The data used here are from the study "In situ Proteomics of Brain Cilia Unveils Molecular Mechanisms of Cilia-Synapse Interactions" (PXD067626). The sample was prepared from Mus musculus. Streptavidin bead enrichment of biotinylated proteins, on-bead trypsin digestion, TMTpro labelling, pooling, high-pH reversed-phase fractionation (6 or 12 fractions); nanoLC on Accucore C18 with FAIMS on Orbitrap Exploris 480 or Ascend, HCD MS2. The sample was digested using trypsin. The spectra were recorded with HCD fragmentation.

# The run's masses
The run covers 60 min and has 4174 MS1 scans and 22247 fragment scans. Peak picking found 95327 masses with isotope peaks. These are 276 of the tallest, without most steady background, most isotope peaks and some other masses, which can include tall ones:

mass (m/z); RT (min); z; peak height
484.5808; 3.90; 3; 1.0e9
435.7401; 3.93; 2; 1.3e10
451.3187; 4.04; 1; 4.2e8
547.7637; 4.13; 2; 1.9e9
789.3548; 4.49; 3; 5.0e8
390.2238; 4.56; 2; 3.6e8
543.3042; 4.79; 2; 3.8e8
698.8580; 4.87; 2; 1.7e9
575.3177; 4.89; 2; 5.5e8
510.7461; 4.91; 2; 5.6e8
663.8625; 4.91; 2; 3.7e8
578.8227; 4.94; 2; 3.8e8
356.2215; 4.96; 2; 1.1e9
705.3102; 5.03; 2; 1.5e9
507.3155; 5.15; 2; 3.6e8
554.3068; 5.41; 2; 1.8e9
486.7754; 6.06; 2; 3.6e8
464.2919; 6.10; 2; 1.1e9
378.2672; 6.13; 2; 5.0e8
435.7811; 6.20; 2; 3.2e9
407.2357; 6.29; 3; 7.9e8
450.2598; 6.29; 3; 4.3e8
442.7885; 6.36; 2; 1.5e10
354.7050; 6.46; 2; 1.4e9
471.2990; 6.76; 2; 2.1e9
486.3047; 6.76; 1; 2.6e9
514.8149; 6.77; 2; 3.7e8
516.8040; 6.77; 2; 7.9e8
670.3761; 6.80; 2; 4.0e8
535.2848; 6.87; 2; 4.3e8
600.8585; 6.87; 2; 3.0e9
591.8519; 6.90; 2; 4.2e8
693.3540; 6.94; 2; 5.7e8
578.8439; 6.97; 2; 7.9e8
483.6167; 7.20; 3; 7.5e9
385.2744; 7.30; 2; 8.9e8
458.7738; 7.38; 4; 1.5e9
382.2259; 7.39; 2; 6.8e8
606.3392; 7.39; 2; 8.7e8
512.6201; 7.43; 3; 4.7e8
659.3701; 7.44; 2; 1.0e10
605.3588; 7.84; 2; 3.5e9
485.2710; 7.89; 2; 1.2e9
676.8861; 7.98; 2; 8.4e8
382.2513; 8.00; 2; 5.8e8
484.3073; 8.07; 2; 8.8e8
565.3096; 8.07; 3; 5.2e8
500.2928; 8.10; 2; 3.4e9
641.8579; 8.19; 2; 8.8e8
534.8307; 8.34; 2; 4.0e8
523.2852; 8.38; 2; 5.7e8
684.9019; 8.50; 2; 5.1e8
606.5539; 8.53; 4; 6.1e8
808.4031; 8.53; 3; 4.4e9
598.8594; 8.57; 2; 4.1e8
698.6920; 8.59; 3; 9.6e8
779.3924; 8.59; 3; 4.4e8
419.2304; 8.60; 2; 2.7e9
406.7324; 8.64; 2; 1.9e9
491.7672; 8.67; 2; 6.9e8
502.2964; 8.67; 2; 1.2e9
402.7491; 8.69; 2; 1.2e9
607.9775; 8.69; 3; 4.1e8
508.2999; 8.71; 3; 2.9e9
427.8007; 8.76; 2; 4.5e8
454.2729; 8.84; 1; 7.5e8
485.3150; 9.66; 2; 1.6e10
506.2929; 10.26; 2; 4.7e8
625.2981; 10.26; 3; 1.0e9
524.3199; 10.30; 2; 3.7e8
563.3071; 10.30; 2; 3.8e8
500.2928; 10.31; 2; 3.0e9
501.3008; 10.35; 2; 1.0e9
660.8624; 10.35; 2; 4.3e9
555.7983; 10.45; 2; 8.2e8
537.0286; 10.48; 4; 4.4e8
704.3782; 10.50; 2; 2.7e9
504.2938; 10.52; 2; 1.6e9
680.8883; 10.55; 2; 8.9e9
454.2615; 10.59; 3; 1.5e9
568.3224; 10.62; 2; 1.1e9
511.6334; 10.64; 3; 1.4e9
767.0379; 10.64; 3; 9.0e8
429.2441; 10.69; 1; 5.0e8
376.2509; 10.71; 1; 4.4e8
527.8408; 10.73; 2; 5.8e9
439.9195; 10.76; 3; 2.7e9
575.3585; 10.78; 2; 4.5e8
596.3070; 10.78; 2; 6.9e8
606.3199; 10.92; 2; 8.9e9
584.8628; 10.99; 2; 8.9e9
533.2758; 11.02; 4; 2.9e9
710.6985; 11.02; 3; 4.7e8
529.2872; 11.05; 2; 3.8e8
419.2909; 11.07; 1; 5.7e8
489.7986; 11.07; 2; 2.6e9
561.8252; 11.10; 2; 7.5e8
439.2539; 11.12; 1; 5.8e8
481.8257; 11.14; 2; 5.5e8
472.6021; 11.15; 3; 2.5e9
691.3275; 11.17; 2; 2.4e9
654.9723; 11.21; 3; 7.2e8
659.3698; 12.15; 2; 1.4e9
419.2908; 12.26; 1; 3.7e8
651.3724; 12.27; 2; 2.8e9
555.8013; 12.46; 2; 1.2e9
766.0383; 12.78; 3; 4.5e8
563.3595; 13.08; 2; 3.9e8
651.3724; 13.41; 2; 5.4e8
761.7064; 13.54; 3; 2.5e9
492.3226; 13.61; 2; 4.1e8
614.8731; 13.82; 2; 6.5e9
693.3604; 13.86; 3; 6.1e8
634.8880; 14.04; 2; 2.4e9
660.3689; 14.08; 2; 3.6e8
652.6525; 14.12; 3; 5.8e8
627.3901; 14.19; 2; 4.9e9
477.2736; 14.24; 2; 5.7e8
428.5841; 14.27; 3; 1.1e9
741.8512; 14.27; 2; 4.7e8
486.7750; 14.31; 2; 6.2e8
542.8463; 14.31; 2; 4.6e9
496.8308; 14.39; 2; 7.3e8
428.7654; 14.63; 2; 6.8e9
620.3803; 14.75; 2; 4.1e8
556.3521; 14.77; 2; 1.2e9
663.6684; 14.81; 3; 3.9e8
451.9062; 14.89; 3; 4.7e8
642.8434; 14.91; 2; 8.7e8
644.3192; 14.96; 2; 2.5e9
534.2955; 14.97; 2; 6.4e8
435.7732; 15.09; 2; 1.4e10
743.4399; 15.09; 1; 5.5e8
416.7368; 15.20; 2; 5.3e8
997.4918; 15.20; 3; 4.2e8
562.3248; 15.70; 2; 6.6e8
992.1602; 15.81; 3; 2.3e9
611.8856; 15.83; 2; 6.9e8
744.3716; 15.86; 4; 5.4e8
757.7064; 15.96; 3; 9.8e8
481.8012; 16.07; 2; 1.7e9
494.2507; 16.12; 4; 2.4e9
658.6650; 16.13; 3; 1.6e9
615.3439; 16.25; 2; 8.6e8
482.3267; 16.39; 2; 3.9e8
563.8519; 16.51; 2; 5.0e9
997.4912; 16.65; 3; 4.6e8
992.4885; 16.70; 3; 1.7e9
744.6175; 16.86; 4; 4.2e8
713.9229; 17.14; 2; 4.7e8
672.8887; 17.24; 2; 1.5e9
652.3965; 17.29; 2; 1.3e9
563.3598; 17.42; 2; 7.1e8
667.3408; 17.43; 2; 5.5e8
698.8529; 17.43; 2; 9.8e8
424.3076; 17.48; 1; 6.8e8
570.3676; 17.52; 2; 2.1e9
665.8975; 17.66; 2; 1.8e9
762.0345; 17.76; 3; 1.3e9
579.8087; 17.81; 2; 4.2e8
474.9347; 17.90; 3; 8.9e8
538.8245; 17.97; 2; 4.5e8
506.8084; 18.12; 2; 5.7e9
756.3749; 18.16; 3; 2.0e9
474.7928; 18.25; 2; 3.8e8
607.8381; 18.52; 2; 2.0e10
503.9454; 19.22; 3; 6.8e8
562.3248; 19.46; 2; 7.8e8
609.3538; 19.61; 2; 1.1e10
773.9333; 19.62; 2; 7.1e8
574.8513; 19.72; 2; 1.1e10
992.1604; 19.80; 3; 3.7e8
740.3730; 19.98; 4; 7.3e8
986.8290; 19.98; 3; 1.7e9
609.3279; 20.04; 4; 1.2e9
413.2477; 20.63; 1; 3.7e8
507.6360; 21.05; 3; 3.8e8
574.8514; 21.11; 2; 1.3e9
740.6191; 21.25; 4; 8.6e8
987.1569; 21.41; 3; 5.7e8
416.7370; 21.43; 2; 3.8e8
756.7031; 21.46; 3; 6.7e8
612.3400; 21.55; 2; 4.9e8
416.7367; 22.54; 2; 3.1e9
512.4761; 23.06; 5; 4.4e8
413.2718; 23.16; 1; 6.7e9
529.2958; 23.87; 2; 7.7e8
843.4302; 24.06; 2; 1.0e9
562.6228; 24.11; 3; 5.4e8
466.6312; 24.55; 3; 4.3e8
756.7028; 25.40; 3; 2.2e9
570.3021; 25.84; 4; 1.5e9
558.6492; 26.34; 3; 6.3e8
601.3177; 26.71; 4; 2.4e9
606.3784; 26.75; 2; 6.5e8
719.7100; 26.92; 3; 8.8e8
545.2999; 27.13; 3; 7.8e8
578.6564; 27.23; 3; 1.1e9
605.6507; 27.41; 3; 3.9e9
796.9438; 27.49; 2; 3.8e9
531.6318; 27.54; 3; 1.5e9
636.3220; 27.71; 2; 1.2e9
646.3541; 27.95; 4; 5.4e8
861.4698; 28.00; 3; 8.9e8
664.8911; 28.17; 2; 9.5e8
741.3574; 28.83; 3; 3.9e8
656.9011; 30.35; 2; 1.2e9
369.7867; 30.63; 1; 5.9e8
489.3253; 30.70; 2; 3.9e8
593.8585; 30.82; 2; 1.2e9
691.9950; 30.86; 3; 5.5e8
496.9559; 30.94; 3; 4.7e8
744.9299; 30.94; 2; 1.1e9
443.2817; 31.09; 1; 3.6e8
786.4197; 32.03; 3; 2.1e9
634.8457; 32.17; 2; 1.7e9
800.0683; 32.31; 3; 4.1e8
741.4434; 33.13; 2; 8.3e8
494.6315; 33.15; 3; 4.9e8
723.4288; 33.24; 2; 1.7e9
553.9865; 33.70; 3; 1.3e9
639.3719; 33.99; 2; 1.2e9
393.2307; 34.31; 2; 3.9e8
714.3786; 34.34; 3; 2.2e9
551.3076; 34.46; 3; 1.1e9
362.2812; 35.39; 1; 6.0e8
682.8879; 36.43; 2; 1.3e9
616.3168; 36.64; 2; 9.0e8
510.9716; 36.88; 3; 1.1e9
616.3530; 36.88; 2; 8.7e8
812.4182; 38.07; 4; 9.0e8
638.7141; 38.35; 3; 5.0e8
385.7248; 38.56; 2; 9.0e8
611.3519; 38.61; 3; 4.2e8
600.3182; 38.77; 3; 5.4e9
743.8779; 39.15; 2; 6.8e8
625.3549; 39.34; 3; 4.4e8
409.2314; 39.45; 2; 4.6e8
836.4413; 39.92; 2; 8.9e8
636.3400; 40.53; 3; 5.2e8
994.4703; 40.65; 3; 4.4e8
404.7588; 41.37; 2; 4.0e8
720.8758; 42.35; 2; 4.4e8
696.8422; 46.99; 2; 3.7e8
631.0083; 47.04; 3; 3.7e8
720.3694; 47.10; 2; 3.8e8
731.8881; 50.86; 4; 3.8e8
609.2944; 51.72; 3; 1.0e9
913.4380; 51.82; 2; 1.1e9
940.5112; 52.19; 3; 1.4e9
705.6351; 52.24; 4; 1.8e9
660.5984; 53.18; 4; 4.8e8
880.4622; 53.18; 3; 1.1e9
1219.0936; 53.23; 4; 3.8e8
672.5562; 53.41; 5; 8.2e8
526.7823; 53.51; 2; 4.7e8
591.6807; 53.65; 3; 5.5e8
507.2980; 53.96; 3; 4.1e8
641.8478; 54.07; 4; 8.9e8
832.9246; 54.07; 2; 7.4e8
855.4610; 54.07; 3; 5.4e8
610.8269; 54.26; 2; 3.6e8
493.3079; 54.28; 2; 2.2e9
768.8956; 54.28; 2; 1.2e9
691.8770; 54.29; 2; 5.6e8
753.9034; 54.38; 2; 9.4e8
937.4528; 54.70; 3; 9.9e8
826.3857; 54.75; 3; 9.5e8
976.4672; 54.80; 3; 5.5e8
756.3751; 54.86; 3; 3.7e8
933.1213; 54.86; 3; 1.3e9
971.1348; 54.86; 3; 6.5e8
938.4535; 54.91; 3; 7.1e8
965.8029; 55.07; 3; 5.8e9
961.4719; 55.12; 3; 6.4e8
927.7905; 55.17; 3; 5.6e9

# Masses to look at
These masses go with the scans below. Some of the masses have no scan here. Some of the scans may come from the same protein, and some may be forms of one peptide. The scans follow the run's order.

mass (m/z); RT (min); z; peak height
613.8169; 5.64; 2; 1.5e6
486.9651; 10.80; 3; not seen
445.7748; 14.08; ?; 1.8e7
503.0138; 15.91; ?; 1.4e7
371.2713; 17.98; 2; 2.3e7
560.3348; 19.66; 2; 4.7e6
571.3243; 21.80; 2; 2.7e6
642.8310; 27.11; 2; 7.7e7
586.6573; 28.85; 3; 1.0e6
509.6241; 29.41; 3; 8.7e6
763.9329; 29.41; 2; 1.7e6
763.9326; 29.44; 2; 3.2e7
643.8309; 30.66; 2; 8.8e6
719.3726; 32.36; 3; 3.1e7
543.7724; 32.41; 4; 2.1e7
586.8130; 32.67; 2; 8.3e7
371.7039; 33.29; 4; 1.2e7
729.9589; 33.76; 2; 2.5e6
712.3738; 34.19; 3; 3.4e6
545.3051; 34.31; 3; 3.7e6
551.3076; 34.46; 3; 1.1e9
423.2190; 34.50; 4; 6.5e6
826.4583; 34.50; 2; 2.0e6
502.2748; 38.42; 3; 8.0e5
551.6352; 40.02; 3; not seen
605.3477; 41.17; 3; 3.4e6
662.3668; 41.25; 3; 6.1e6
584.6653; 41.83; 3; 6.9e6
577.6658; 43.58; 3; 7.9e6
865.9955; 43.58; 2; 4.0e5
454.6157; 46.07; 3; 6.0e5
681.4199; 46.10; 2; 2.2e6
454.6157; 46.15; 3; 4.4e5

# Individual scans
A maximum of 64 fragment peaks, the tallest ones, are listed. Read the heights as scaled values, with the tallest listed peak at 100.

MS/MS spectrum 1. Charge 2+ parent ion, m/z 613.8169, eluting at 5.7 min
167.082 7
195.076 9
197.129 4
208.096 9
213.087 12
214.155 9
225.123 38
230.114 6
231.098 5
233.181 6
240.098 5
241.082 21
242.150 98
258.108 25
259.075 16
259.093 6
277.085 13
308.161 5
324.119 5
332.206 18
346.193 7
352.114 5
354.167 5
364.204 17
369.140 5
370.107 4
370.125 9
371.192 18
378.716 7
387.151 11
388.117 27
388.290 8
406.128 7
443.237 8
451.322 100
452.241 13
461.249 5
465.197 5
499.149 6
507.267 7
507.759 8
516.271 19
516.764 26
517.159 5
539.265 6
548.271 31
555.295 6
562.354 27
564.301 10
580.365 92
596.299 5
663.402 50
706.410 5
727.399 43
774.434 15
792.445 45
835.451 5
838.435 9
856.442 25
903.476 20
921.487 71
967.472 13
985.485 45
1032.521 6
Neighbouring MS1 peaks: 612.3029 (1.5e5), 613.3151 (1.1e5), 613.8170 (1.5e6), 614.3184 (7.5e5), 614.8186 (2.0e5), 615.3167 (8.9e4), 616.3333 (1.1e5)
Interpreted peaks: a2 = 214.155 | b2-NH3 = 225.123 | QE-CO internal = 230.114 | EE-CO internal = 231.098 | QE-H2O internal = 240.098 | EE-H2O internal = 241.082 | b2 = 242.150 | QE internal = 258.108 | EM[+15.9949]-H2O internal = 259.075 | EE internal = 259.093 | EM[+15.9949] internal = 277.085 | b3-NH3 = 354.167 | QEE-H2O internal = 369.140 | b3 = 371.192 | QEE internal = 387.151 | EEM[+15.9949]-H2O internal = 388.117 | EEM[+15.9949] internal = 406.128 | y1 = 451.322 | y6-H2O++ = 548.271 | y2-H2O = 562.354 | y2 = 580.365 | y3-CH4SO = 663.402 | y3 = 727.399 | y4-CH4SO = 792.445 | y4-H2O = 838.435 | y4 = 856.442 | y5-CH4SO = 921.487 | y5-H2O = 967.472 | y5 = 985.485
Leading candidate: IQEEM[+15.9949]EK[+304.2071] (prob. 0.99)

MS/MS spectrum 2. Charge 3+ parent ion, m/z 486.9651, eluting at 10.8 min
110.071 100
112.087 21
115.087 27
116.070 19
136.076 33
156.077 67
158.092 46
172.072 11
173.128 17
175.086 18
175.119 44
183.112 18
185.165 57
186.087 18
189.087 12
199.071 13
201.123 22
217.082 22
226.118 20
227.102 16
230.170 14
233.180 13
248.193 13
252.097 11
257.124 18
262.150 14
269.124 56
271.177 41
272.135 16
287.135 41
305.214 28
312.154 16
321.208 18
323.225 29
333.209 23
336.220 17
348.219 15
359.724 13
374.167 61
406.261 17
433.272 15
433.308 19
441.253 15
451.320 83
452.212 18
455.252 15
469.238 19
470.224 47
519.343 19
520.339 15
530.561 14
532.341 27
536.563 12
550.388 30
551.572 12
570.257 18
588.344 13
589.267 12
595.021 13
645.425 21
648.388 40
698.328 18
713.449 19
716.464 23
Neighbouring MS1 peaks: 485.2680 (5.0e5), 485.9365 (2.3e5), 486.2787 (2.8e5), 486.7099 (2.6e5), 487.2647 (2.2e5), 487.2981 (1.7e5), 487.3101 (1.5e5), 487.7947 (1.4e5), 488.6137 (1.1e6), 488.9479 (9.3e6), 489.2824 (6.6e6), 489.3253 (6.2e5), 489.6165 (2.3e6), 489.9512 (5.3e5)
Interpreted peaks: immonium Y = 136.076 | whole tag = 305.214 | y1-H2O = 433.308 | y1 = 451.320 | b5++ = 455.252 | b2 = 520.339 | y2 = 550.388 | y3 = 713.449
Leading candidate: K[+304.2071]SPEYVK[+304.2071] (prob. 0.50); [+304.2071]-KSPEYVK[+304.2071] (prob. 0.10)
The peaks do not settle the modification site.

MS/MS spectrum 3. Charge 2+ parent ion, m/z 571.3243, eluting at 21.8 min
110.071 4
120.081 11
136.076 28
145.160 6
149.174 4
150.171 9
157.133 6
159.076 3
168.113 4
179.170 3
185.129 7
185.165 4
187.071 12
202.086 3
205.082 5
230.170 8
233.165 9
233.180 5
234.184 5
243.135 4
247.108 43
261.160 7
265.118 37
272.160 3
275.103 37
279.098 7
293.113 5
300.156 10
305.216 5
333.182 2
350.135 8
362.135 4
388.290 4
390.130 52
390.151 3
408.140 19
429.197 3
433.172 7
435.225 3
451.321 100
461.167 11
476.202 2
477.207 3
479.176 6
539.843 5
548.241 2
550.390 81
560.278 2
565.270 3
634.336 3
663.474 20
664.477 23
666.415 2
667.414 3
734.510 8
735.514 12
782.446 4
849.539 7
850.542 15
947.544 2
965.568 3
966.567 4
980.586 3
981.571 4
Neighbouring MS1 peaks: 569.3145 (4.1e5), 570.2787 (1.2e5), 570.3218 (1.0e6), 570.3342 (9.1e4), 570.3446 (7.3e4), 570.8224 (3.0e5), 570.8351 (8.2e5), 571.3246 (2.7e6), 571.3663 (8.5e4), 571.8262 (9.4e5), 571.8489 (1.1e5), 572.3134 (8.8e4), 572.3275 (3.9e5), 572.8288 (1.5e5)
Interpreted peaks: immonium Y = 136.076 | AL-CO internal = 157.133 | DA-CO internal = 159.076 | AL internal = 185.129 | DA internal = 187.071 | a2 = 265.118 | b2-H2O = 275.103 | YD internal = 279.098 | b2 = 293.113 | DAL internal = 300.156 | whole tag = 305.216 | YDA internal = 350.135 | b3-H2O = 390.130 | b3 = 408.140 | y1 = 451.321 | b4-H2O = 461.167 | b4 = 479.176 | y2 = 550.390 | y3 = 663.474 | y4 = 734.510 | y5 = 849.539
Leading candidate: EYDALVK[+304.2071] (prob. 0.98)

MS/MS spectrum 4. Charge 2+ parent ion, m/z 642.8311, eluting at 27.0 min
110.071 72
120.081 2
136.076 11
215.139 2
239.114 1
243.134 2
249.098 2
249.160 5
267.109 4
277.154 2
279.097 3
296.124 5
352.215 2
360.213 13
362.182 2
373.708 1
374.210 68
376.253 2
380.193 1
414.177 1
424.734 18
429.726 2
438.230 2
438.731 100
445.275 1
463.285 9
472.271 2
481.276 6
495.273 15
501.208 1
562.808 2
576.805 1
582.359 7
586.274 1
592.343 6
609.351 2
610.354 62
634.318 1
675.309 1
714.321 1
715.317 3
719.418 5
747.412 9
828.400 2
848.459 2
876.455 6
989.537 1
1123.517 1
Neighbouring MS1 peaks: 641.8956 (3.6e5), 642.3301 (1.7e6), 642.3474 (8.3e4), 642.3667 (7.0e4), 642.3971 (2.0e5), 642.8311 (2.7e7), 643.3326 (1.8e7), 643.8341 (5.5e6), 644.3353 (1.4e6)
Interpreted peaks: immonium H = 110.071 | immonium F = 120.081 | immonium Y = 136.076 | EL-CO internal = 215.139 | HE-CO internal = 239.114 | EL internal = 243.134 | HE-H2O internal = 249.098 | LY-CO internal = 249.160 | HE internal = 267.109 | LY internal = 277.154 | y2-NH3 = 279.097 | y2 = 296.124 | HEL-H2O internal = 362.182 | b4++ = 374.210 | b1 = 376.253 | HEL internal = 380.193 | FHE internal = 414.177 | b5-H2O++ = 429.726 | b5++ = 438.731 | b2-H2O = 445.275 | b2 = 463.285 | b6++ = 495.273 | SFHE internal = 501.208 | b7++ = 576.805 | a3 = 582.359 | b3-H2O = 592.343 | b3 = 610.354 | precursor-NH3++ = 634.318 | y5 = 675.309 | a4 = 719.418 | b4 = 747.412 | a5 = 848.459 | b5 = 876.455 | b6 = 989.537
Leading candidate: [+304.2071]-ASFHELYN (prob. 0.99)

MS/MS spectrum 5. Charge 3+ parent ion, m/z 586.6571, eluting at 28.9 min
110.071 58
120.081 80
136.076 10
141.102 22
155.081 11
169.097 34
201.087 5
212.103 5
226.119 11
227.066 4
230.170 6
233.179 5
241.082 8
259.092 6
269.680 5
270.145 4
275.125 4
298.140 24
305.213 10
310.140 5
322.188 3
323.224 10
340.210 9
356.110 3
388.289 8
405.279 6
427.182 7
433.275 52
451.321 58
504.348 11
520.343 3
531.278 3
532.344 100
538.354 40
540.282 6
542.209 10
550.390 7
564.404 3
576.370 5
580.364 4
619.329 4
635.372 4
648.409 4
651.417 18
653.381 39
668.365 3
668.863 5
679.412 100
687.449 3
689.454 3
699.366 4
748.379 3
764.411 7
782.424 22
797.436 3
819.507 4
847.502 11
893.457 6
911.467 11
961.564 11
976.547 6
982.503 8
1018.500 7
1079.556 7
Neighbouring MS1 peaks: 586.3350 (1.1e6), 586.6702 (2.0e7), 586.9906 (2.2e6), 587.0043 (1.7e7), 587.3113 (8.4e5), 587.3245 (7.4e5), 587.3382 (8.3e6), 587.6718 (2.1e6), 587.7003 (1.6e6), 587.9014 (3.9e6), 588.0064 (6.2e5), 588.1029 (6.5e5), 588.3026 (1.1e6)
Interpreted peaks: immonium F = 120.081 | PA-CO internal = 141.102 | PA internal = 169.097 | AE internal = 201.087 | EE-H2O internal = 241.082 | EE internal = 259.092 | y2++ = 269.680 | PAE internal = 298.140 | whole tag = 305.213 | a1 = 405.279 | PAEE internal = 427.182 | b1 = 433.275 | y1 = 451.321 | a2 = 504.348 | y2-H2O = 520.343 | y7-H2O++ = 531.278 | b2 = 532.344 | y2 = 538.354 | y7++ = 540.282 | PAEED internal = 542.209 | y3-H2O = 635.372 | a3 = 651.417 | y3 = 653.381 | b3 = 679.412 | y4-H2O = 764.411 | y4 = 782.424 | a5 = 819.507 | b5 = 847.502 | y5-H2O = 893.457 | y5 = 911.467 | b6 = 976.547 | y6 = 982.503 | y7 = 1079.556
Leading candidate: [+304.2071]-QVFPAEEDSK[+304.2071] (prob. 0.99)

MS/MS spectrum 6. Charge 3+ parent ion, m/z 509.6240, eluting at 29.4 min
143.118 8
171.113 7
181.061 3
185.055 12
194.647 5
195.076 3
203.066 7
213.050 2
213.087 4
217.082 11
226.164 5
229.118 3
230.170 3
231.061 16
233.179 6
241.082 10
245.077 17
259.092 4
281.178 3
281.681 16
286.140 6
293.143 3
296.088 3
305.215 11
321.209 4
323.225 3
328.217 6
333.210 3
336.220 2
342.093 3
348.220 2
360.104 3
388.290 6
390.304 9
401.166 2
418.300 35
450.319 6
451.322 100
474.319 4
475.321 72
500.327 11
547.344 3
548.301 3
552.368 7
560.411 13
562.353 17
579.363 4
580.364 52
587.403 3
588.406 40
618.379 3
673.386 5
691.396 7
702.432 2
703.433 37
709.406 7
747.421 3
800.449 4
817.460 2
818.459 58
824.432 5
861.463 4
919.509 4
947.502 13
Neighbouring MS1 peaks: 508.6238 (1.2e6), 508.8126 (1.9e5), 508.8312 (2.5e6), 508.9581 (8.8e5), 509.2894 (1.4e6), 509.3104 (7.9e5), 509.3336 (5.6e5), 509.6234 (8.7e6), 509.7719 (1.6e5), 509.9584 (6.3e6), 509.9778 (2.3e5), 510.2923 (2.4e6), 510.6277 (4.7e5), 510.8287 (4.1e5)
Interpreted peaks: GL-CO internal = 143.118 | GL internal = 171.113 | DD-CO internal = 203.066 | DE-CO internal = 217.082 | y1++ = 226.164 | LD internal = 229.118 | DD internal = 231.061 | EE-H2O internal = 241.082 | DE internal = 245.077 | EE internal = 259.092 | y2-H2O++ = 281.681 | GLD internal = 286.140 | whole tag = 305.215 | DDE-H2O internal = 342.093 | DDE internal = 360.104 | a1 = 390.304 | GLDD internal = 401.166 | b1 = 418.300 | y1 = 451.322 | b2 = 475.321 | a3 = 560.411 | y2-H2O = 562.353 | y2 = 580.364 | b3 = 588.406 | y3-H2O = 691.396 | b4 = 703.433 | y3 = 709.406 | b5-H2O = 800.449 | b5 = 818.459 | y4 = 824.432 | a6 = 919.509 | b6 = 947.502
Leading candidate: [+304.2071]-IGLDDEEK[+304.2071] (prob. 0.99)

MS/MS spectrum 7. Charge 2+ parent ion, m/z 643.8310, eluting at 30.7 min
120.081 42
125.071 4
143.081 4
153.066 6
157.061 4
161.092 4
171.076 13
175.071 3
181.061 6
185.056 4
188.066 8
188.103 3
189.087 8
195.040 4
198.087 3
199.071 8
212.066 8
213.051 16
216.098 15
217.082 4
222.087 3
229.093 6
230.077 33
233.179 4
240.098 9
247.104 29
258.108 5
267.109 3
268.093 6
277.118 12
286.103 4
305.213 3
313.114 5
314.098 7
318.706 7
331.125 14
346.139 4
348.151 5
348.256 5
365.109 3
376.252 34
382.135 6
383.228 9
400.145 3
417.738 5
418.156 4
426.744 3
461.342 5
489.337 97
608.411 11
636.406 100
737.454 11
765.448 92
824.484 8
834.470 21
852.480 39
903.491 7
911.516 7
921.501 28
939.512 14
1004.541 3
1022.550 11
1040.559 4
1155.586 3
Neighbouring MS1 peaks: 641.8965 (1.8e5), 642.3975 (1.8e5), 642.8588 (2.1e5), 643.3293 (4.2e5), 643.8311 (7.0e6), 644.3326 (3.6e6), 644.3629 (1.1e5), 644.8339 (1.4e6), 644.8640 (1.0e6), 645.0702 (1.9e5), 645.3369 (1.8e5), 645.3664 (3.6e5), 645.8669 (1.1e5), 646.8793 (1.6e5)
Interpreted peaks: immonium F = 120.081 | SS-H2O internal = 157.061 | ST-CO internal = 161.092 | ST-H2O internal = 171.076 | SS internal = 175.071 | TN-CO internal = 188.103 | ST internal = 189.087 | TN-H2O internal = 198.087 | ES-H2O internal = 199.071 | TN internal = 216.098 | ES internal = 217.082 | y2-H2O = 229.093 | y2-NH3 = 230.077 | y2 = 247.104 | FE internal = 277.118 | whole tag = 305.213 | y3-NH3 = 331.125 | y3 = 348.151 | a1 = 348.256 | b1 = 376.252 | y4-NH3 = 418.156 | a2 = 461.342 | b2 = 489.337 | a3 = 608.411 | b3 = 636.406 | a4 = 737.454 | b4 = 765.448 | a5 = 824.484 | b5-H2O = 834.470 | b5 = 852.480 | a6 = 911.516 | b6-H2O = 921.501 | b6 = 939.512 | b7-H2O = 1022.550 | b7 = 1040.559
Leading candidate: [+304.2071]-ALFESSTNN (prob. 0.99)

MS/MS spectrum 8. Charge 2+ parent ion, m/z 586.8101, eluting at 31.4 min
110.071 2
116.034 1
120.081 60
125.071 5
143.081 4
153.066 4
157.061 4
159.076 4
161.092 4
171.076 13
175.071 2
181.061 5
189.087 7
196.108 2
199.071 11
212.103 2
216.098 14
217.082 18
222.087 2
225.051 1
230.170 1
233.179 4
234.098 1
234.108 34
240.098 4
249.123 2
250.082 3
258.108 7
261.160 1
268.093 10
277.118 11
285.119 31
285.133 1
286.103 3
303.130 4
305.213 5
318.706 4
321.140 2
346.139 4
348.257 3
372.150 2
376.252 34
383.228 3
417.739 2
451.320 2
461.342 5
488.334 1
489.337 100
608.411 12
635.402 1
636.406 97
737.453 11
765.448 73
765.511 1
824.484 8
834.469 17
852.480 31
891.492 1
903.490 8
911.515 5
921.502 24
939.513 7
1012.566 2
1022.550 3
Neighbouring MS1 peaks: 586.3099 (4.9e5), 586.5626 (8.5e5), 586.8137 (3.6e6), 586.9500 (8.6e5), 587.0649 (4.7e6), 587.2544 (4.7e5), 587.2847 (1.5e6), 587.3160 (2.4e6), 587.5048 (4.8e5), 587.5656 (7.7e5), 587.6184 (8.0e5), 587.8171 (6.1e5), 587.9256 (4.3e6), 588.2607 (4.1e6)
Against scan 7, this peptide measures about 114.04 Da lighter. Shared peaks include that scan's b1, b2, b3, b4, b5 and b6. Moved by the same mass: scan 7's y3 to 234.108 (y2 here).
Interpreted peaks: y1-NH3 = 116.034 | immonium F = 120.081 | SS-H2O internal = 157.061 | ST-CO internal = 161.092 | ST-H2O internal = 171.076 | SS internal = 175.071 | ST internal = 189.087 | y2-H2O = 216.098 | y2-NH3 = 217.082 | y2 = 234.108 | FE-CO internal = 249.123 | LF internal = 261.160 | FE internal = 277.118 | y3-H2O = 303.130 | whole tag = 305.213 | y3 = 321.140 | a1 = 348.257 | b1 = 376.252 | a2 = 461.342 | b2 = 489.337 | a3 = 608.411 | b3 = 636.406 | a4 = 737.453 | b4 = 765.448 | a5 = 824.484 | b5-H2O = 834.469 | b5 = 852.480 | a6 = 911.515 | b6-H2O = 921.502 | b6 = 939.513 | b7-H2O = 1022.550
Leading candidate: [+304.2071]-ALFESSTN (prob. 0.99)

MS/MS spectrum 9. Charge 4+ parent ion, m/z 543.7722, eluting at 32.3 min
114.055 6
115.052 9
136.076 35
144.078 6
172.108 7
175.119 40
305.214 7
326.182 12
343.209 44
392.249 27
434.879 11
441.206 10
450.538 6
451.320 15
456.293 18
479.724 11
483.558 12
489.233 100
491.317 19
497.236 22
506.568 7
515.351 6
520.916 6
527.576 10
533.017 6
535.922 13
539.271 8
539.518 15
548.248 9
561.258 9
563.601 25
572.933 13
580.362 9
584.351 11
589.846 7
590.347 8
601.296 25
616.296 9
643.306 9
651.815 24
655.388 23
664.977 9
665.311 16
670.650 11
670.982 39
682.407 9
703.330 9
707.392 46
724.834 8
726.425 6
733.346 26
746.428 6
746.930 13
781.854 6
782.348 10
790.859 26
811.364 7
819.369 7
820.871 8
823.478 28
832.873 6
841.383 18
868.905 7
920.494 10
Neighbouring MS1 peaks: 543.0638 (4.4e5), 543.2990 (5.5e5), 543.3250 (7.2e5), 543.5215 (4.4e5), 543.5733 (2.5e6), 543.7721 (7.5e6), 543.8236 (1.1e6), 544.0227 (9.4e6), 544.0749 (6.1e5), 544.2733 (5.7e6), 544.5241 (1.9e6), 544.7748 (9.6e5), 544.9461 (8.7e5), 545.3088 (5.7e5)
Interpreted peaks: none
Leading candidate: no confident match

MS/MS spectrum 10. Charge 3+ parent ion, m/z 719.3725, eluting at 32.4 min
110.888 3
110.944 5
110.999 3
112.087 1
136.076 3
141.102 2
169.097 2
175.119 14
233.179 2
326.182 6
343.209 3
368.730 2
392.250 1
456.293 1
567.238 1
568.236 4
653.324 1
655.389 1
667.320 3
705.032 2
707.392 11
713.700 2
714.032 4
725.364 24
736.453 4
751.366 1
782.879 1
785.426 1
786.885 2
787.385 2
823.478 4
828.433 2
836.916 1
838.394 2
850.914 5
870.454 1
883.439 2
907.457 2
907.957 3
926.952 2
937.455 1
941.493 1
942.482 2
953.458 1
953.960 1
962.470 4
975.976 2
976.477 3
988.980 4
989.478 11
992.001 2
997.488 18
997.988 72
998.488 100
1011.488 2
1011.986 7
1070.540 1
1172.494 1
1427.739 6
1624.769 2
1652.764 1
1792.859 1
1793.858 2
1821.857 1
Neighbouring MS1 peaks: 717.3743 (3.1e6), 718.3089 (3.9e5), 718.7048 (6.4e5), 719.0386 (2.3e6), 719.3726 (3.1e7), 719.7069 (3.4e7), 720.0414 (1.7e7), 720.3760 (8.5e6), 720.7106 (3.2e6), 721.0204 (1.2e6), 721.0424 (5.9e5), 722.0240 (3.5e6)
Interpreted peaks: none
Leading candidate: none found

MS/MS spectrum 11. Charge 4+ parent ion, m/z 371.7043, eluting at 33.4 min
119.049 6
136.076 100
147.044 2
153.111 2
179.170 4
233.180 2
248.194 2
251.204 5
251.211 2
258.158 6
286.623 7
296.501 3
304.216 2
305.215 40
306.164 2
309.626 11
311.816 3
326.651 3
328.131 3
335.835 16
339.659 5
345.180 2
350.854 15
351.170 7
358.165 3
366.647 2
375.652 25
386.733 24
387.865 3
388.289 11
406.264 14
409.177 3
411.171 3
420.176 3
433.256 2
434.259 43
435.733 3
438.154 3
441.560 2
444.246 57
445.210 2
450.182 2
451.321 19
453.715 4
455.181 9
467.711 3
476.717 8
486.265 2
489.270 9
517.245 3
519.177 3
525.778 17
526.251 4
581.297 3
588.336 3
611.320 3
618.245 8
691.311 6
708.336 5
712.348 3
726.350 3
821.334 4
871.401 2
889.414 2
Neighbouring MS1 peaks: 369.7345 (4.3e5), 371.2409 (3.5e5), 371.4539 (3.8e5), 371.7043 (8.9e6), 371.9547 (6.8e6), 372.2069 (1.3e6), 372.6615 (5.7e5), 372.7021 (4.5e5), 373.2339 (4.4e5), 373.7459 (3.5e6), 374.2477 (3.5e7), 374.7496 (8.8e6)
Interpreted peaks: none
Leading candidate: no peptide assigned

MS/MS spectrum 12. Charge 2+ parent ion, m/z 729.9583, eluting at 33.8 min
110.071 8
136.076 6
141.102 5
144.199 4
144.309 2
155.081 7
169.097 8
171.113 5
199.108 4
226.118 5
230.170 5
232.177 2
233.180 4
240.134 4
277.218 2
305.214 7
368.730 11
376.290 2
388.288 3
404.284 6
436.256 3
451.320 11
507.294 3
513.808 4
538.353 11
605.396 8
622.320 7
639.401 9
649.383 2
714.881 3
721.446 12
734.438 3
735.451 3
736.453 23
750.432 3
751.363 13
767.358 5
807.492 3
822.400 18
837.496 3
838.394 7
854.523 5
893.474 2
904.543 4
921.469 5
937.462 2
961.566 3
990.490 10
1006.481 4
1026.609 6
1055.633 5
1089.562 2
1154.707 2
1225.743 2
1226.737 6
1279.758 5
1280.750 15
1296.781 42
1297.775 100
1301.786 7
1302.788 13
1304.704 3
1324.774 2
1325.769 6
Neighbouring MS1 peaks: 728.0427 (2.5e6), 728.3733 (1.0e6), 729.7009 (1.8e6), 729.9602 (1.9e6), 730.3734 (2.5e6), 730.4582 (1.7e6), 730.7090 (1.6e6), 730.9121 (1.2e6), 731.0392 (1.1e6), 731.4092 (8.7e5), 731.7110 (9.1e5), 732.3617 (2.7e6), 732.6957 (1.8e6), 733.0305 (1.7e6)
Interpreted peaks: whole tag = 305.214 | a1 = 376.290 | b1 = 404.284 | y1 = 451.320 | y3 = 605.396 | precursor-NH3++ = 721.446 | b4-NH3 = 837.496 | b4 = 854.523 | y6 = 1055.633
Leading candidate: [+304.2071]-VFFRPGK[+304.2071] (prob. 0.75)

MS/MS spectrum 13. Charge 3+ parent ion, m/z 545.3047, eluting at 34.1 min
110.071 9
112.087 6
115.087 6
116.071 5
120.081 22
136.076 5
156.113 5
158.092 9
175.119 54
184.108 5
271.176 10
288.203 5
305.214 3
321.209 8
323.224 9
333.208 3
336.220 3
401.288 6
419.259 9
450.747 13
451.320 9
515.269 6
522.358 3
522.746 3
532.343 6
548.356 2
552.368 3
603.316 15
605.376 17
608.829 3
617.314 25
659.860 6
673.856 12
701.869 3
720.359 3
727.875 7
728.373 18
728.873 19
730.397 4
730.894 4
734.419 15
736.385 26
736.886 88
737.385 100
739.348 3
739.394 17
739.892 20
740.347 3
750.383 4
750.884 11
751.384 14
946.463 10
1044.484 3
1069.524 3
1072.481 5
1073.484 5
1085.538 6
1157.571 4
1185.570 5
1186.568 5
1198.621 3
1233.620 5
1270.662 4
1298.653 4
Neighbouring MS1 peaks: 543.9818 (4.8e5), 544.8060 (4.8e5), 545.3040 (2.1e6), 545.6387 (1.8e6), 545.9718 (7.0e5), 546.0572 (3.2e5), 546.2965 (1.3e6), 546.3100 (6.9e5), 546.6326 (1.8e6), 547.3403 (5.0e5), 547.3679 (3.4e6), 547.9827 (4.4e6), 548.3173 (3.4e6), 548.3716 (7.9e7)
Interpreted peaks: immonium R-NH3 = 112.087 | immonium F = 120.081 | y1-NH3 = 158.092 | y1 = 175.119 | y2-NH3 = 271.176 | y2 = 288.203 | whole tag = 305.214 | y3 = 401.288 | b1 = 419.259 | b5++ = 450.747 | b6++ = 515.269 | b2 = 532.343 | y4 = 548.356 | y5 = 605.376 | b8++ = 617.314 | b9++ = 673.856 | b10++ = 730.397 | b10++ 13C = 730.894 | y6 = 734.419 | y8 = 946.463 | b7-NH3 = 1069.524 | y9-NH3 = 1085.538 | y10-NH3 = 1198.621 | b8 = 1233.620
Leading candidate: [+304.2071]-NLRD[-18.0106]DEGFIIR (prob. 0.45); [+304.2071]-NLRDD[-18.0106]EGFIIR (prob. 0.45)
The peaks do not settle the modification site.

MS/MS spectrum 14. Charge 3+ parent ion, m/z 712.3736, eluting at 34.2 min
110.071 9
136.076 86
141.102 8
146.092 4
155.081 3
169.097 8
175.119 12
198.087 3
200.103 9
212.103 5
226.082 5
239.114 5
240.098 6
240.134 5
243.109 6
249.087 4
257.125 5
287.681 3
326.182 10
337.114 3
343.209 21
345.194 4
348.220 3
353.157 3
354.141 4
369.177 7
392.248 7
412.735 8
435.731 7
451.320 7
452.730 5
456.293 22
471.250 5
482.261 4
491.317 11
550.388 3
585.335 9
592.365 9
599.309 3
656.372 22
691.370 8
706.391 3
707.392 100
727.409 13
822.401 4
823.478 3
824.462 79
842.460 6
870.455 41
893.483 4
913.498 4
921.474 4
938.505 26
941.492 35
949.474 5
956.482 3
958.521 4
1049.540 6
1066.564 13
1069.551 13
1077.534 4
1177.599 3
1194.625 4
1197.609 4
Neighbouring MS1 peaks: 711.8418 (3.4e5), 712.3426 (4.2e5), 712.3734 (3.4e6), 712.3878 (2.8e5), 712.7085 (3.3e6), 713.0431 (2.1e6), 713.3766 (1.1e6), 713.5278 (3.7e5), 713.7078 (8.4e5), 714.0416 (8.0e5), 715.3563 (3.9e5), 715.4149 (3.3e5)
Interpreted peaks: immonium Y = 136.076 | PA-CO internal = 141.102 | PA internal = 169.097 | y1 = 175.119 | AQ internal = 200.103 | NP internal = 212.103 | PAA internal = 240.134 | QN internal = 243.109 | QQ internal = 257.125 | y3-NH3 = 326.182 | y3 = 343.209 | PAAQ[+0.9840] internal = 369.177 | b1 = 392.248 | y8++ = 412.735 | y4 = 456.293 | PAAQ[+0.9840]L internal = 482.261 | b2 = 491.317 | y5 = 585.335 | b3 = 592.365 | y6 = 656.372 | b4 = 707.392 | y7 = 727.409 | y8 = 824.462 | a5 = 842.460 | b5 = 870.455 | a6 = 913.498 | y9-NH3 = 921.474 | y9 = 938.505 | b6 = 941.492 | y10-NH3 = 1049.540 | y10 = 1066.564 | b7 = 1069.551 | y11-NH3 = 1177.599 | y11 = 1194.625 | b8 = 1197.609
Leading candidate: [+304.2071]-SVTDYAQQNPAAQ[+0.9840]LPAR (prob. 0.99)

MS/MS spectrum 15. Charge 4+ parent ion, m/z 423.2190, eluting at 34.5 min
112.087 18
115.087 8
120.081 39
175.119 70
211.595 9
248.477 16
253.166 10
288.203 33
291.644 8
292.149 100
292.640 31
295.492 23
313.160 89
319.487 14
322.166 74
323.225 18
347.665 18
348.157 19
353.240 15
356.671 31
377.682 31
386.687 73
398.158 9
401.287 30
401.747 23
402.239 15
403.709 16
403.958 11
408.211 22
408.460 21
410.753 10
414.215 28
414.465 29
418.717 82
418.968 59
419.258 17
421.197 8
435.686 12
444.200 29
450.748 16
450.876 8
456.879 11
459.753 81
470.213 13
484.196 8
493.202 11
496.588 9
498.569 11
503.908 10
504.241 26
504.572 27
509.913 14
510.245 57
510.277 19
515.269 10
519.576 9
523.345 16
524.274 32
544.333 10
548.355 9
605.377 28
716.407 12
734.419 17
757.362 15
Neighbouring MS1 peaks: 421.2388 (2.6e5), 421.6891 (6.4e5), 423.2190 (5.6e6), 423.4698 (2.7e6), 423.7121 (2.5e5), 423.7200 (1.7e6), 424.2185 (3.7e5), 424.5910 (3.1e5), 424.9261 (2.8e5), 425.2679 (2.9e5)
Interpreted peaks: immonium R-NH3 = 112.087 | immonium F = 120.081 | y1 = 175.119 | y2 = 288.203 | y6-H2O++ = 377.682 | y6++ = 386.687 | y3 = 401.287 | b4++ = 402.239 | precursor-H2O++++ = 418.717 | precursor-NH3++++ = 418.968 | b1 = 419.258 | y7-NH3++ = 435.686 | y7++ = 444.200 | b5-H2O++ = 450.748 | b5++ = 459.753 | y8-NH3++ = 493.202 | y4 = 548.355 | y5 = 605.377
Leading candidate: [+304.2071]-NLRDDEGFIIR, carrying a calcium ion in place of two protons (+37.947 Da) at an undetermined site (prob. 0.90)

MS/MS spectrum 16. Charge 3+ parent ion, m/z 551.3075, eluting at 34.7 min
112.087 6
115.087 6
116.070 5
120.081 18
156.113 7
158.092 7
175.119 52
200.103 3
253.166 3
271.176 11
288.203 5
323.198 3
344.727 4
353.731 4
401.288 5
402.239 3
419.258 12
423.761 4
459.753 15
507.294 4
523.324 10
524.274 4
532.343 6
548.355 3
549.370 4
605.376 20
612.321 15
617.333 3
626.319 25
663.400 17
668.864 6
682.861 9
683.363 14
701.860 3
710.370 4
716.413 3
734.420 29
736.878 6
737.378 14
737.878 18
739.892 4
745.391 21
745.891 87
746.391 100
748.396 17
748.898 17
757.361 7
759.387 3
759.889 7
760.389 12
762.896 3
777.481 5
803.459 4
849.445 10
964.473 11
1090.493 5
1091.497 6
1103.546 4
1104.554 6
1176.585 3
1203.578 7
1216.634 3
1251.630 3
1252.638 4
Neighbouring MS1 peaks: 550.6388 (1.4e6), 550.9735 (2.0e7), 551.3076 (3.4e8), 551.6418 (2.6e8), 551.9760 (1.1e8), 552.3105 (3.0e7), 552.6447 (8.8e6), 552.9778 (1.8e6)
Compared with scan 15, this peptide measures about 37.95 Da lighter. Shared peaks include that scan's b1, b4++, b5++, y1, y2, y3, y4 and y5.
Interpreted peaks: immonium R-NH3 = 112.087 | immonium F = 120.081 | y1-NH3 = 158.092 | y1 = 175.119 | y2-NH3 = 271.176 | y2 = 288.203 | b3++ = 344.727 | y3 = 401.288 | b4++ = 402.239 | b1 = 419.258 | b5++ = 459.753 | b6++ = 524.274 | b2 = 532.343 | y4 = 548.355 | y5 = 605.376 | y10++ = 617.333 | b8++ = 626.319 | b9++ = 682.861 | b9++ 13C = 683.363 | y6-H2O = 716.413 | y6 = 734.420 | y7 = 849.445 | y8 = 964.473 | y9-NH3 = 1103.546 | b7 = 1104.554 | y10-NH3 = 1216.634 | b8 = 1251.630 | b8 13C = 1252.638
Leading candidate: [+304.2071]-NLRDDEGFIIR (prob. 0.99)

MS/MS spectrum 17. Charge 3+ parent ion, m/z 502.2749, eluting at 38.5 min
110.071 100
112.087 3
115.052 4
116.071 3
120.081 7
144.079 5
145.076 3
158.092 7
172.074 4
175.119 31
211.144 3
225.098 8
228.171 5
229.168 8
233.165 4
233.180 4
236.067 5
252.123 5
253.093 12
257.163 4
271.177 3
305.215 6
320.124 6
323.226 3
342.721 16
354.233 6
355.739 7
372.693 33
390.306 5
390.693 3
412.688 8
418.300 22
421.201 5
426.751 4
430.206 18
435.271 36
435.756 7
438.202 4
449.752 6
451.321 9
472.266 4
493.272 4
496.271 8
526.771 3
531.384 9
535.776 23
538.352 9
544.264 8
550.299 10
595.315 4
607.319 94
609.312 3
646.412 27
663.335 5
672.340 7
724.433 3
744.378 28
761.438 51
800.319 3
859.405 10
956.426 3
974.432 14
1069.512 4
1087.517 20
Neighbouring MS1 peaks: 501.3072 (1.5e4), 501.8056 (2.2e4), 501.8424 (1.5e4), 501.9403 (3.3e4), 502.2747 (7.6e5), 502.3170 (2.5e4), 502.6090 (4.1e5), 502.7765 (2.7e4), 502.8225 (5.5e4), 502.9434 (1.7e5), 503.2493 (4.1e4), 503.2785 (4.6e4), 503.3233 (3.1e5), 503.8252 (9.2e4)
Interpreted peaks: immonium H = 110.071 | immonium R-NH3 = 112.087 | immonium F = 120.081 | y1-NH3 = 158.092 | y1 = 175.119 | DH-CO internal = 225.098 | DH internal = 253.093 | y2-NH3 = 271.177 | whole tag = 305.215 | GDF internal = 320.124 | y6++ = 372.693 | a1 = 390.306 | b1 = 418.300 | y7-H2O++ = 421.201 | y7++ = 430.206 | y3 = 435.271 | b5++ = 449.752 | precursor-H2O+++ = 496.271 | b7-H2O++ = 526.771 | b2 = 531.384 | b7++ = 535.776 | y9++ = 544.264 | y4 = 550.299 | y5 = 607.319 | b8++ = 609.312 | b3 = 646.412 | y6 = 744.378 | b4 = 761.438 | y7 = 859.405 | y8-H2O = 956.426 | y8 = 974.432 | y9-H2O = 1069.512 | y9 = 1087.517
Leading candidate: [+304.2071]-LLDDHGDFIR (prob. 0.99)

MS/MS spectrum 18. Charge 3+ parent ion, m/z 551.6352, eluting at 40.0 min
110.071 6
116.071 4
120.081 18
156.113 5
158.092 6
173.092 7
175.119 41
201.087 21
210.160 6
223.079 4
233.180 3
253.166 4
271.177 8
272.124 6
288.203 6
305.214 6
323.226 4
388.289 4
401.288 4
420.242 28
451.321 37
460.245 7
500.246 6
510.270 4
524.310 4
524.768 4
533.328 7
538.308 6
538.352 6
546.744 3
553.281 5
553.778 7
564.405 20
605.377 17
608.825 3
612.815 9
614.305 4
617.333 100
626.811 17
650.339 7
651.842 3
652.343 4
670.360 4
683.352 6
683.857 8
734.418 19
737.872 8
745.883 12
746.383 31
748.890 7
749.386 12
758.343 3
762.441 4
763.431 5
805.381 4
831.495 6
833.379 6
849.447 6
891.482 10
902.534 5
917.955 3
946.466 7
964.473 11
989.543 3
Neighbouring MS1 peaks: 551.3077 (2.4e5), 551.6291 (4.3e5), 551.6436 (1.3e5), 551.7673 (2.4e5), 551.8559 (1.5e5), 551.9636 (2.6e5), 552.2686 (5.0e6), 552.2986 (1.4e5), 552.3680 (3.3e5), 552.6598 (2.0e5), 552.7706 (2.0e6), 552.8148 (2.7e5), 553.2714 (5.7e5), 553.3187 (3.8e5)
Compared with scan 16, this peptide measures about 0.98 Da heavier. The peaks in common include that scan's y1, y2, y3, y5, y6, y7, y8 and y10++. Moved by the same mass, divided by the ion's charge: that scan's b1 to 420.242, b2 to 533.328, b5++ to 460.245, b6++ to 524.768, b8++ to 626.811.
Interpreted peaks: immonium F = 120.081 | y1-NH3 = 158.092 | y1 = 175.119 | y2-NH3 = 271.177 | y2 = 288.203 | whole tag = 305.214 | y3 = 401.288 | b1 = 420.242 | b5++ = 460.245 | LRDD internal = 500.246 | b6++ = 524.768 | b2 = 533.328 | b7++ = 553.281 | b7++ 13C = 553.778 | y5 = 605.377 | y10-NH3++ = 608.825 | y10++ = 617.333 | b8++ = 626.811 | b9++ = 683.352 | b9++ 13C = 683.857 | y6 = 734.418 | y7 = 849.447 | y8-H2O = 946.466 | y8 = 964.473
Leading candidate: [+304.2071]-N[+0.9840]LRDDEGFIIR (prob. 0.99)

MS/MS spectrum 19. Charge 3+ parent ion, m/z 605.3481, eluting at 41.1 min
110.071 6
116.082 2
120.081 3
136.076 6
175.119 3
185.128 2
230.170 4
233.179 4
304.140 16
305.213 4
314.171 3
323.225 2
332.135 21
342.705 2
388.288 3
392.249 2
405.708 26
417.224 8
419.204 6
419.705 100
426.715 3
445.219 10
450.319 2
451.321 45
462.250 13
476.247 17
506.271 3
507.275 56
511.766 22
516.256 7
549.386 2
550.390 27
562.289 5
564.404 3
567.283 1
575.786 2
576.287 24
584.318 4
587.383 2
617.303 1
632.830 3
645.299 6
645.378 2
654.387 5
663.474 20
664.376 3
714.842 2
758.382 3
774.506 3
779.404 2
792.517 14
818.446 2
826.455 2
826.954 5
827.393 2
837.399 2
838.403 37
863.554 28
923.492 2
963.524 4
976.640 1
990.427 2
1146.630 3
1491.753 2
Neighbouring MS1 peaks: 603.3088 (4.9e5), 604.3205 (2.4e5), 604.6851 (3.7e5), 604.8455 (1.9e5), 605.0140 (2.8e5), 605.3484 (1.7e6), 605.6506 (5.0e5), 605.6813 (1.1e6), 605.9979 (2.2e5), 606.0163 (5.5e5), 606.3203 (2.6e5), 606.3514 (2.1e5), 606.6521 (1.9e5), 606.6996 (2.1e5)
Interpreted peaks: immonium H = 110.071 | LA internal = 185.128 | whole tag = 305.213 | LAE internal = 314.171 | PD[-18.0106]H internal = 332.135 | b1 = 392.249 | D[-18.0106]HLA internal = 419.204 | b5++ = 419.705 | PD[-18.0106]HL internal = 445.219 | y1 = 451.321 | b6++ = 476.247 | b2 = 507.275 | b7++ = 511.766 | PD[-18.0106]HLA internal = 516.256 | y2 = 550.390 | b8-H2O++ = 567.283 | b8++ = 576.287 | b9++ = 632.830 | PD[-18.0106]HLAE internal = 645.299 | y9-H2O++ = 645.378 | y9++ = 654.387 | y3 = 663.474 | y4-H2O = 774.506 | y4 = 792.517 | b5 = 838.403 | y5 = 863.554 | y6 = 976.640
Leading candidate: [+304.2071]-SDPD[-18.0106]HLAELVK[+304.2071] (prob. 0.85)

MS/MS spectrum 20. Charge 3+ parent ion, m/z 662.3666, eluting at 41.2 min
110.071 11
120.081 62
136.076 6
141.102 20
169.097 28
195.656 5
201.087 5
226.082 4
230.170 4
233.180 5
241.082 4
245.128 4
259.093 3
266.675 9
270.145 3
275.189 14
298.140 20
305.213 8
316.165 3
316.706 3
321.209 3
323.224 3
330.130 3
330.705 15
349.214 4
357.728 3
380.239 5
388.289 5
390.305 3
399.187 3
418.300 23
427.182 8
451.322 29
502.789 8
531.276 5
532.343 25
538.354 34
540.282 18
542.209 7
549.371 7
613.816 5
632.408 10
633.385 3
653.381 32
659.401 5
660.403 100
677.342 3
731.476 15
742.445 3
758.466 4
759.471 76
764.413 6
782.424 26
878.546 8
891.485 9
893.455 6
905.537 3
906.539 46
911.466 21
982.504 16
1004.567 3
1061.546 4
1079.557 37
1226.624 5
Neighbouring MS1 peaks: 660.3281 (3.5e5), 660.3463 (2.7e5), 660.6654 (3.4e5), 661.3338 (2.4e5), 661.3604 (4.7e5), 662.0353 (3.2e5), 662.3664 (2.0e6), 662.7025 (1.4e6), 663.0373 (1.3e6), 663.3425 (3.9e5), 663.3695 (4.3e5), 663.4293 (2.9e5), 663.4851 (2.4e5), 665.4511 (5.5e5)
Compared with scan 5, this peptide measures about 227.13 Da heavier. Shared peaks include that scan's y1, y2, y3, y4, y5, y6, y7 and y7++. Shifted by that mass: scan 5's b1 to 660.403 (b3 here), b2 to 759.471 (b4 here), b3 to 906.539 (b5 here).
Interpreted peaks: immonium F = 120.081 | PA-CO internal = 141.102 | PA internal = 169.097 | AE internal = 201.087 | EE-H2O internal = 241.082 | FP internal = 245.128 | EE internal = 259.093 | PAE internal = 298.140 | whole tag = 305.213 | FPA internal = 316.165 | AEE internal = 330.130 | a1 = 390.305 | b1 = 418.300 | PAEE internal = 427.182 | y1 = 451.322 | y7-H2O++ = 531.276 | b2 = 532.343 | y2 = 538.354 | y7++ = 540.282 | PAEED internal = 542.209 | y8++ = 613.816 | a3 = 632.408 | y3 = 653.381 | b3 = 660.403 | a4 = 731.476 | b4-NH3 = 742.445 | b4 = 759.471 | y4-H2O = 764.413 | y4 = 782.424 | a5 = 878.546 | y5-H2O = 893.455 | b5 = 906.539 | y5 = 911.466 | y6 = 982.504 | y7-H2O = 1061.546 | y7 = 1079.557 | y8 = 1226.624
Leading candidate: [+304.2071]-INQVFPAEEDSK[+304.2071] (prob. 0.99)

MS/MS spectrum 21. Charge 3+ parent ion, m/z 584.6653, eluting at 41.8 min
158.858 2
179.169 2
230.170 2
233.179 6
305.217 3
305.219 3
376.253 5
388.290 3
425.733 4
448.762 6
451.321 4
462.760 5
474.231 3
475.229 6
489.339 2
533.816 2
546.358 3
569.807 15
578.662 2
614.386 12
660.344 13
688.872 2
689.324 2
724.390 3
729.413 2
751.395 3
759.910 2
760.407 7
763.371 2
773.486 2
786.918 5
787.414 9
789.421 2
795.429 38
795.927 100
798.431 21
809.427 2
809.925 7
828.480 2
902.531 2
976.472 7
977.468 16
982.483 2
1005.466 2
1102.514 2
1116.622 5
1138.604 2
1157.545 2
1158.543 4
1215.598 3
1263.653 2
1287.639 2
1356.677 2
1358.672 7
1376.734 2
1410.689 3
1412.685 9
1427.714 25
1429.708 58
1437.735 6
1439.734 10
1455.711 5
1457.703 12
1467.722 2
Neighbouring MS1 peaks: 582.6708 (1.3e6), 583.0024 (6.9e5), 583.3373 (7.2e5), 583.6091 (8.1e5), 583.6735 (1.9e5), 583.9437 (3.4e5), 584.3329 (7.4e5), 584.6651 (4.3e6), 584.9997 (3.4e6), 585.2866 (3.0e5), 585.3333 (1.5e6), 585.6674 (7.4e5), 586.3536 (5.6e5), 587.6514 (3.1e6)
Interpreted peaks: whole tag = 305.217 | b1 = 376.253 | y1 = 451.321 | b2 = 489.339 | b3 = 546.358 | precursor-H2O+++ = 578.662 | y2 = 614.386 | y9++ = 688.872 | y3 = 729.413 | b5 = 773.486 | y4 = 828.480 | b8 = 1138.604 | y8 = 1263.653 | y9 = 1376.734
Leading candidate: [+304.2071]-ALGLNEVDYK[+304.2071] + a sodium ion in place of a proton (+21.982 Da) (site open) (prob. 0.40)

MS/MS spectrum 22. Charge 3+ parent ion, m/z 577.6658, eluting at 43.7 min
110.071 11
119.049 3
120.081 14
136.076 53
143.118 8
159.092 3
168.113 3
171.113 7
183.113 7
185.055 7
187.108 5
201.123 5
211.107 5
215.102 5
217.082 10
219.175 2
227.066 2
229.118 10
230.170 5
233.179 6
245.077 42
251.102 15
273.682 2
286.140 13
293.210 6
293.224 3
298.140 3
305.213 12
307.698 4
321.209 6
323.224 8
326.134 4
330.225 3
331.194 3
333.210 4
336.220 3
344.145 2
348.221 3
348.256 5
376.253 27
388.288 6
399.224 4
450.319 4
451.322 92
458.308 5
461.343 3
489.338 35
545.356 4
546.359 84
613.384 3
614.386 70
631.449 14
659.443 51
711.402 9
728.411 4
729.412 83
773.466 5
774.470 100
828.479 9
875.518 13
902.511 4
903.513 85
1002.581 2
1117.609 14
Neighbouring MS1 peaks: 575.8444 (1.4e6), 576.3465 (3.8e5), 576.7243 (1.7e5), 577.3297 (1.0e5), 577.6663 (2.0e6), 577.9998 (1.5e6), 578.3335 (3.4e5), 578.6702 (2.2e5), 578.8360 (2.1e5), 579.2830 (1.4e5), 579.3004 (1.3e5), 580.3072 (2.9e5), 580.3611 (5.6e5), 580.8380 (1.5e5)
Interpreted peaks: immonium Y = 136.076 | LG-CO internal = 143.118 | LG internal = 171.113 | VD-CO internal = 187.108 | LN[+0.9840]-CO internal = 201.123 | VD internal = 215.102 | N[+0.9840]E-CO internal = 217.082 | N[+0.9840]E-H2O internal = 227.066 | LN[+0.9840] internal = 229.118 | N[+0.9840]E internal = 245.077 | GLN[+0.9840] internal = 286.140 | whole tag = 305.213 | y2++ = 307.698 | N[+0.9840]EV-H2O internal = 326.134 | N[+0.9840]EV internal = 344.145 | a1 = 348.256 | b1 = 376.253 | LGLN[+0.9840] internal = 399.224 | y1 = 451.322 | a2 = 461.343 | b2 = 489.338 | b3 = 546.359 | y2 = 614.386 | a4 = 631.449 | b4 = 659.443 | y3-H2O = 711.402 | y3 = 729.412 | b5 = 774.470 | y4 = 828.479 | a6 = 875.518 | b6 = 903.513 | b7 = 1002.581 | b8 = 1117.609
Leading candidate: [+304.2071]-ALGLN[+0.9840]EVDYK[+304.2071] (prob. 0.99)

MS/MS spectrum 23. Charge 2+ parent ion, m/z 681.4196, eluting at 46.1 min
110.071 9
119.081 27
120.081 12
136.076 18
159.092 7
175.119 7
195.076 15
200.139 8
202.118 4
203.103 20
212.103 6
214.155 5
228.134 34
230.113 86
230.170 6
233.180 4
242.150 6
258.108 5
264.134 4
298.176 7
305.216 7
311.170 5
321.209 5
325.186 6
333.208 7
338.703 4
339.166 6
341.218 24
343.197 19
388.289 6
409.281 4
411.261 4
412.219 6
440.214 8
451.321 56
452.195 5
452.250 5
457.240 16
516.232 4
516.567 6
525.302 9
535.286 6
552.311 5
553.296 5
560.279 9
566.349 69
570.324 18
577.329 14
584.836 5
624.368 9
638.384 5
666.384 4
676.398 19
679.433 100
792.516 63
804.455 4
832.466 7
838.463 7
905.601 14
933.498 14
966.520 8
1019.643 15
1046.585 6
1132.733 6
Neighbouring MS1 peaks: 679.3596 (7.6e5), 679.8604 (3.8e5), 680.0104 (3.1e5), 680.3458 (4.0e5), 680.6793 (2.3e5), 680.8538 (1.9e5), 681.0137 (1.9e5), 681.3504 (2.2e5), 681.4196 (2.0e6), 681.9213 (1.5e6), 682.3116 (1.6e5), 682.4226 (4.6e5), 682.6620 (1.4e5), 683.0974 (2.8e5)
Interpreted peaks: LN-CO internal = 200.139 | a2 = 202.118 | b2-H2O = 212.103 | QL-CO internal = 214.155 | LN internal = 228.134 | b2 = 230.113 | QL internal = 242.150 | whole tag = 305.216 | b3-H2O = 325.186 | LNL internal = 341.218 | b3 = 343.197 | b4-NH3 = 440.214 | y1 = 451.321 | b4 = 457.240 | b5-H2O = 552.311 | b5-NH3 = 553.296 | y2 = 566.349 | b5 = 570.324 | b6-NH3 = 666.384 | y3 = 679.433 | y4 = 792.516 | y5 = 905.601 | y6 = 1019.643 | y7 = 1132.733
Leading candidate: TQLNLLLDK[+304.2071] (prob. 0.99)

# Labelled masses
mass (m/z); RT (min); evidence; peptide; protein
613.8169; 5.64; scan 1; IQEEM[+15.9949]EK[+304.2071]; Myo6
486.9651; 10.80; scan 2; K[+304.2071]SPEYVK[+304.2071] (only a guess); Myo6, if the peptide is right
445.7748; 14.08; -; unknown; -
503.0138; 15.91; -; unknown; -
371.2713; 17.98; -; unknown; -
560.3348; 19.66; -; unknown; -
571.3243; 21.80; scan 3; EYDALVK[+304.2071]; Myo6
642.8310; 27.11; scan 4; [+304.2071]-ASFHELYN; Myo6
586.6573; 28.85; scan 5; [+304.2071]-QVFPAEEDSK[+304.2071]; Myo6
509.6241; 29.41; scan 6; [+304.2071]-IGLDDEEK[+304.2071]; Myo6
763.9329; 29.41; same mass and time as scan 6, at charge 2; [+304.2071]-IGLDDEEK[+304.2071]; Myo6
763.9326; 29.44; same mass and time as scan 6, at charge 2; [+304.2071]-IGLDDEEK[+304.2071]; Myo6
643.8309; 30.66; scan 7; [+304.2071]-ALFESSTNN; Myo6
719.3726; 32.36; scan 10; unknown; -
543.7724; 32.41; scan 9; unknown; -
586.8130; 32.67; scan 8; [+304.2071]-ALFESSTN; Myo6
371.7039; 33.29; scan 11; unknown; -
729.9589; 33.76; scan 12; [+304.2071]-VFFRPGK[+304.2071] (uncertain); Myo6, if the peptide is right
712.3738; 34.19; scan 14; [+304.2071]-SVTDYAQQNPAAQ[+0.9840]LPAR; a variant or close relative of Myo6
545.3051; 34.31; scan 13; [+304.2071]-NLRD[-18.0106]DEGFIIR (site uncertain); Myo6
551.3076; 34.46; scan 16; [+304.2071]-NLRDDEGFIIR; Myo6
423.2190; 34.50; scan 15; [+304.2071]-NLRDDEGFIIR with a calcium ion in place of two protons (+37.947 Da); the site is not settled; Myo6
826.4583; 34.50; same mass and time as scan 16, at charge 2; [+304.2071]-NLRDDEGFIIR; Myo6
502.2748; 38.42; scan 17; [+304.2071]-LLDDHGDFIR; Myo6
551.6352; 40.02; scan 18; [+304.2071]-N[+0.9840]LRDDEGFIIR; Myo6
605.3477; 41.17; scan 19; [+304.2071]-SDPD[-18.0106]HLAELVK[+304.2071]; Myo6
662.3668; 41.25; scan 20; [+304.2071]-INQVFPAEEDSK[+304.2071]; Myo6
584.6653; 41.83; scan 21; [+304.2071]-ALGLNEVDYK[+304.2071] with a sodium ion in place of a proton (+21.982 Da) (unlocalised) (only a guess); Myo6, if the peptide is right
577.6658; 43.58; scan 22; [+304.2071]-ALGLN[+0.9840]EVDYK[+304.2071]; Myo6
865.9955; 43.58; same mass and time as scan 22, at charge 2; [+304.2071]-ALGLN[+0.9840]EVDYK[+304.2071]; Myo6
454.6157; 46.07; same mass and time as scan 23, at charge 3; TQLNLLLDK[+304.2071]; Myo6
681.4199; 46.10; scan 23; TQLNLLLDK[+304.2071]; Myo6
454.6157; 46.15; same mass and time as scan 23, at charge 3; TQLNLLLDK[+304.2071]; Myo6

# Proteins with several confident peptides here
- Scans 1, 3, 4, 5, 6, 7, 8, 13, 14, 15, 16, 17, 18, 19, 20, 22 and 23: 14 peptides of Unconventional myosin-VI (Myo6, Q64331) or of its close relatives. Scans 2, 12 and 21 may belong here too.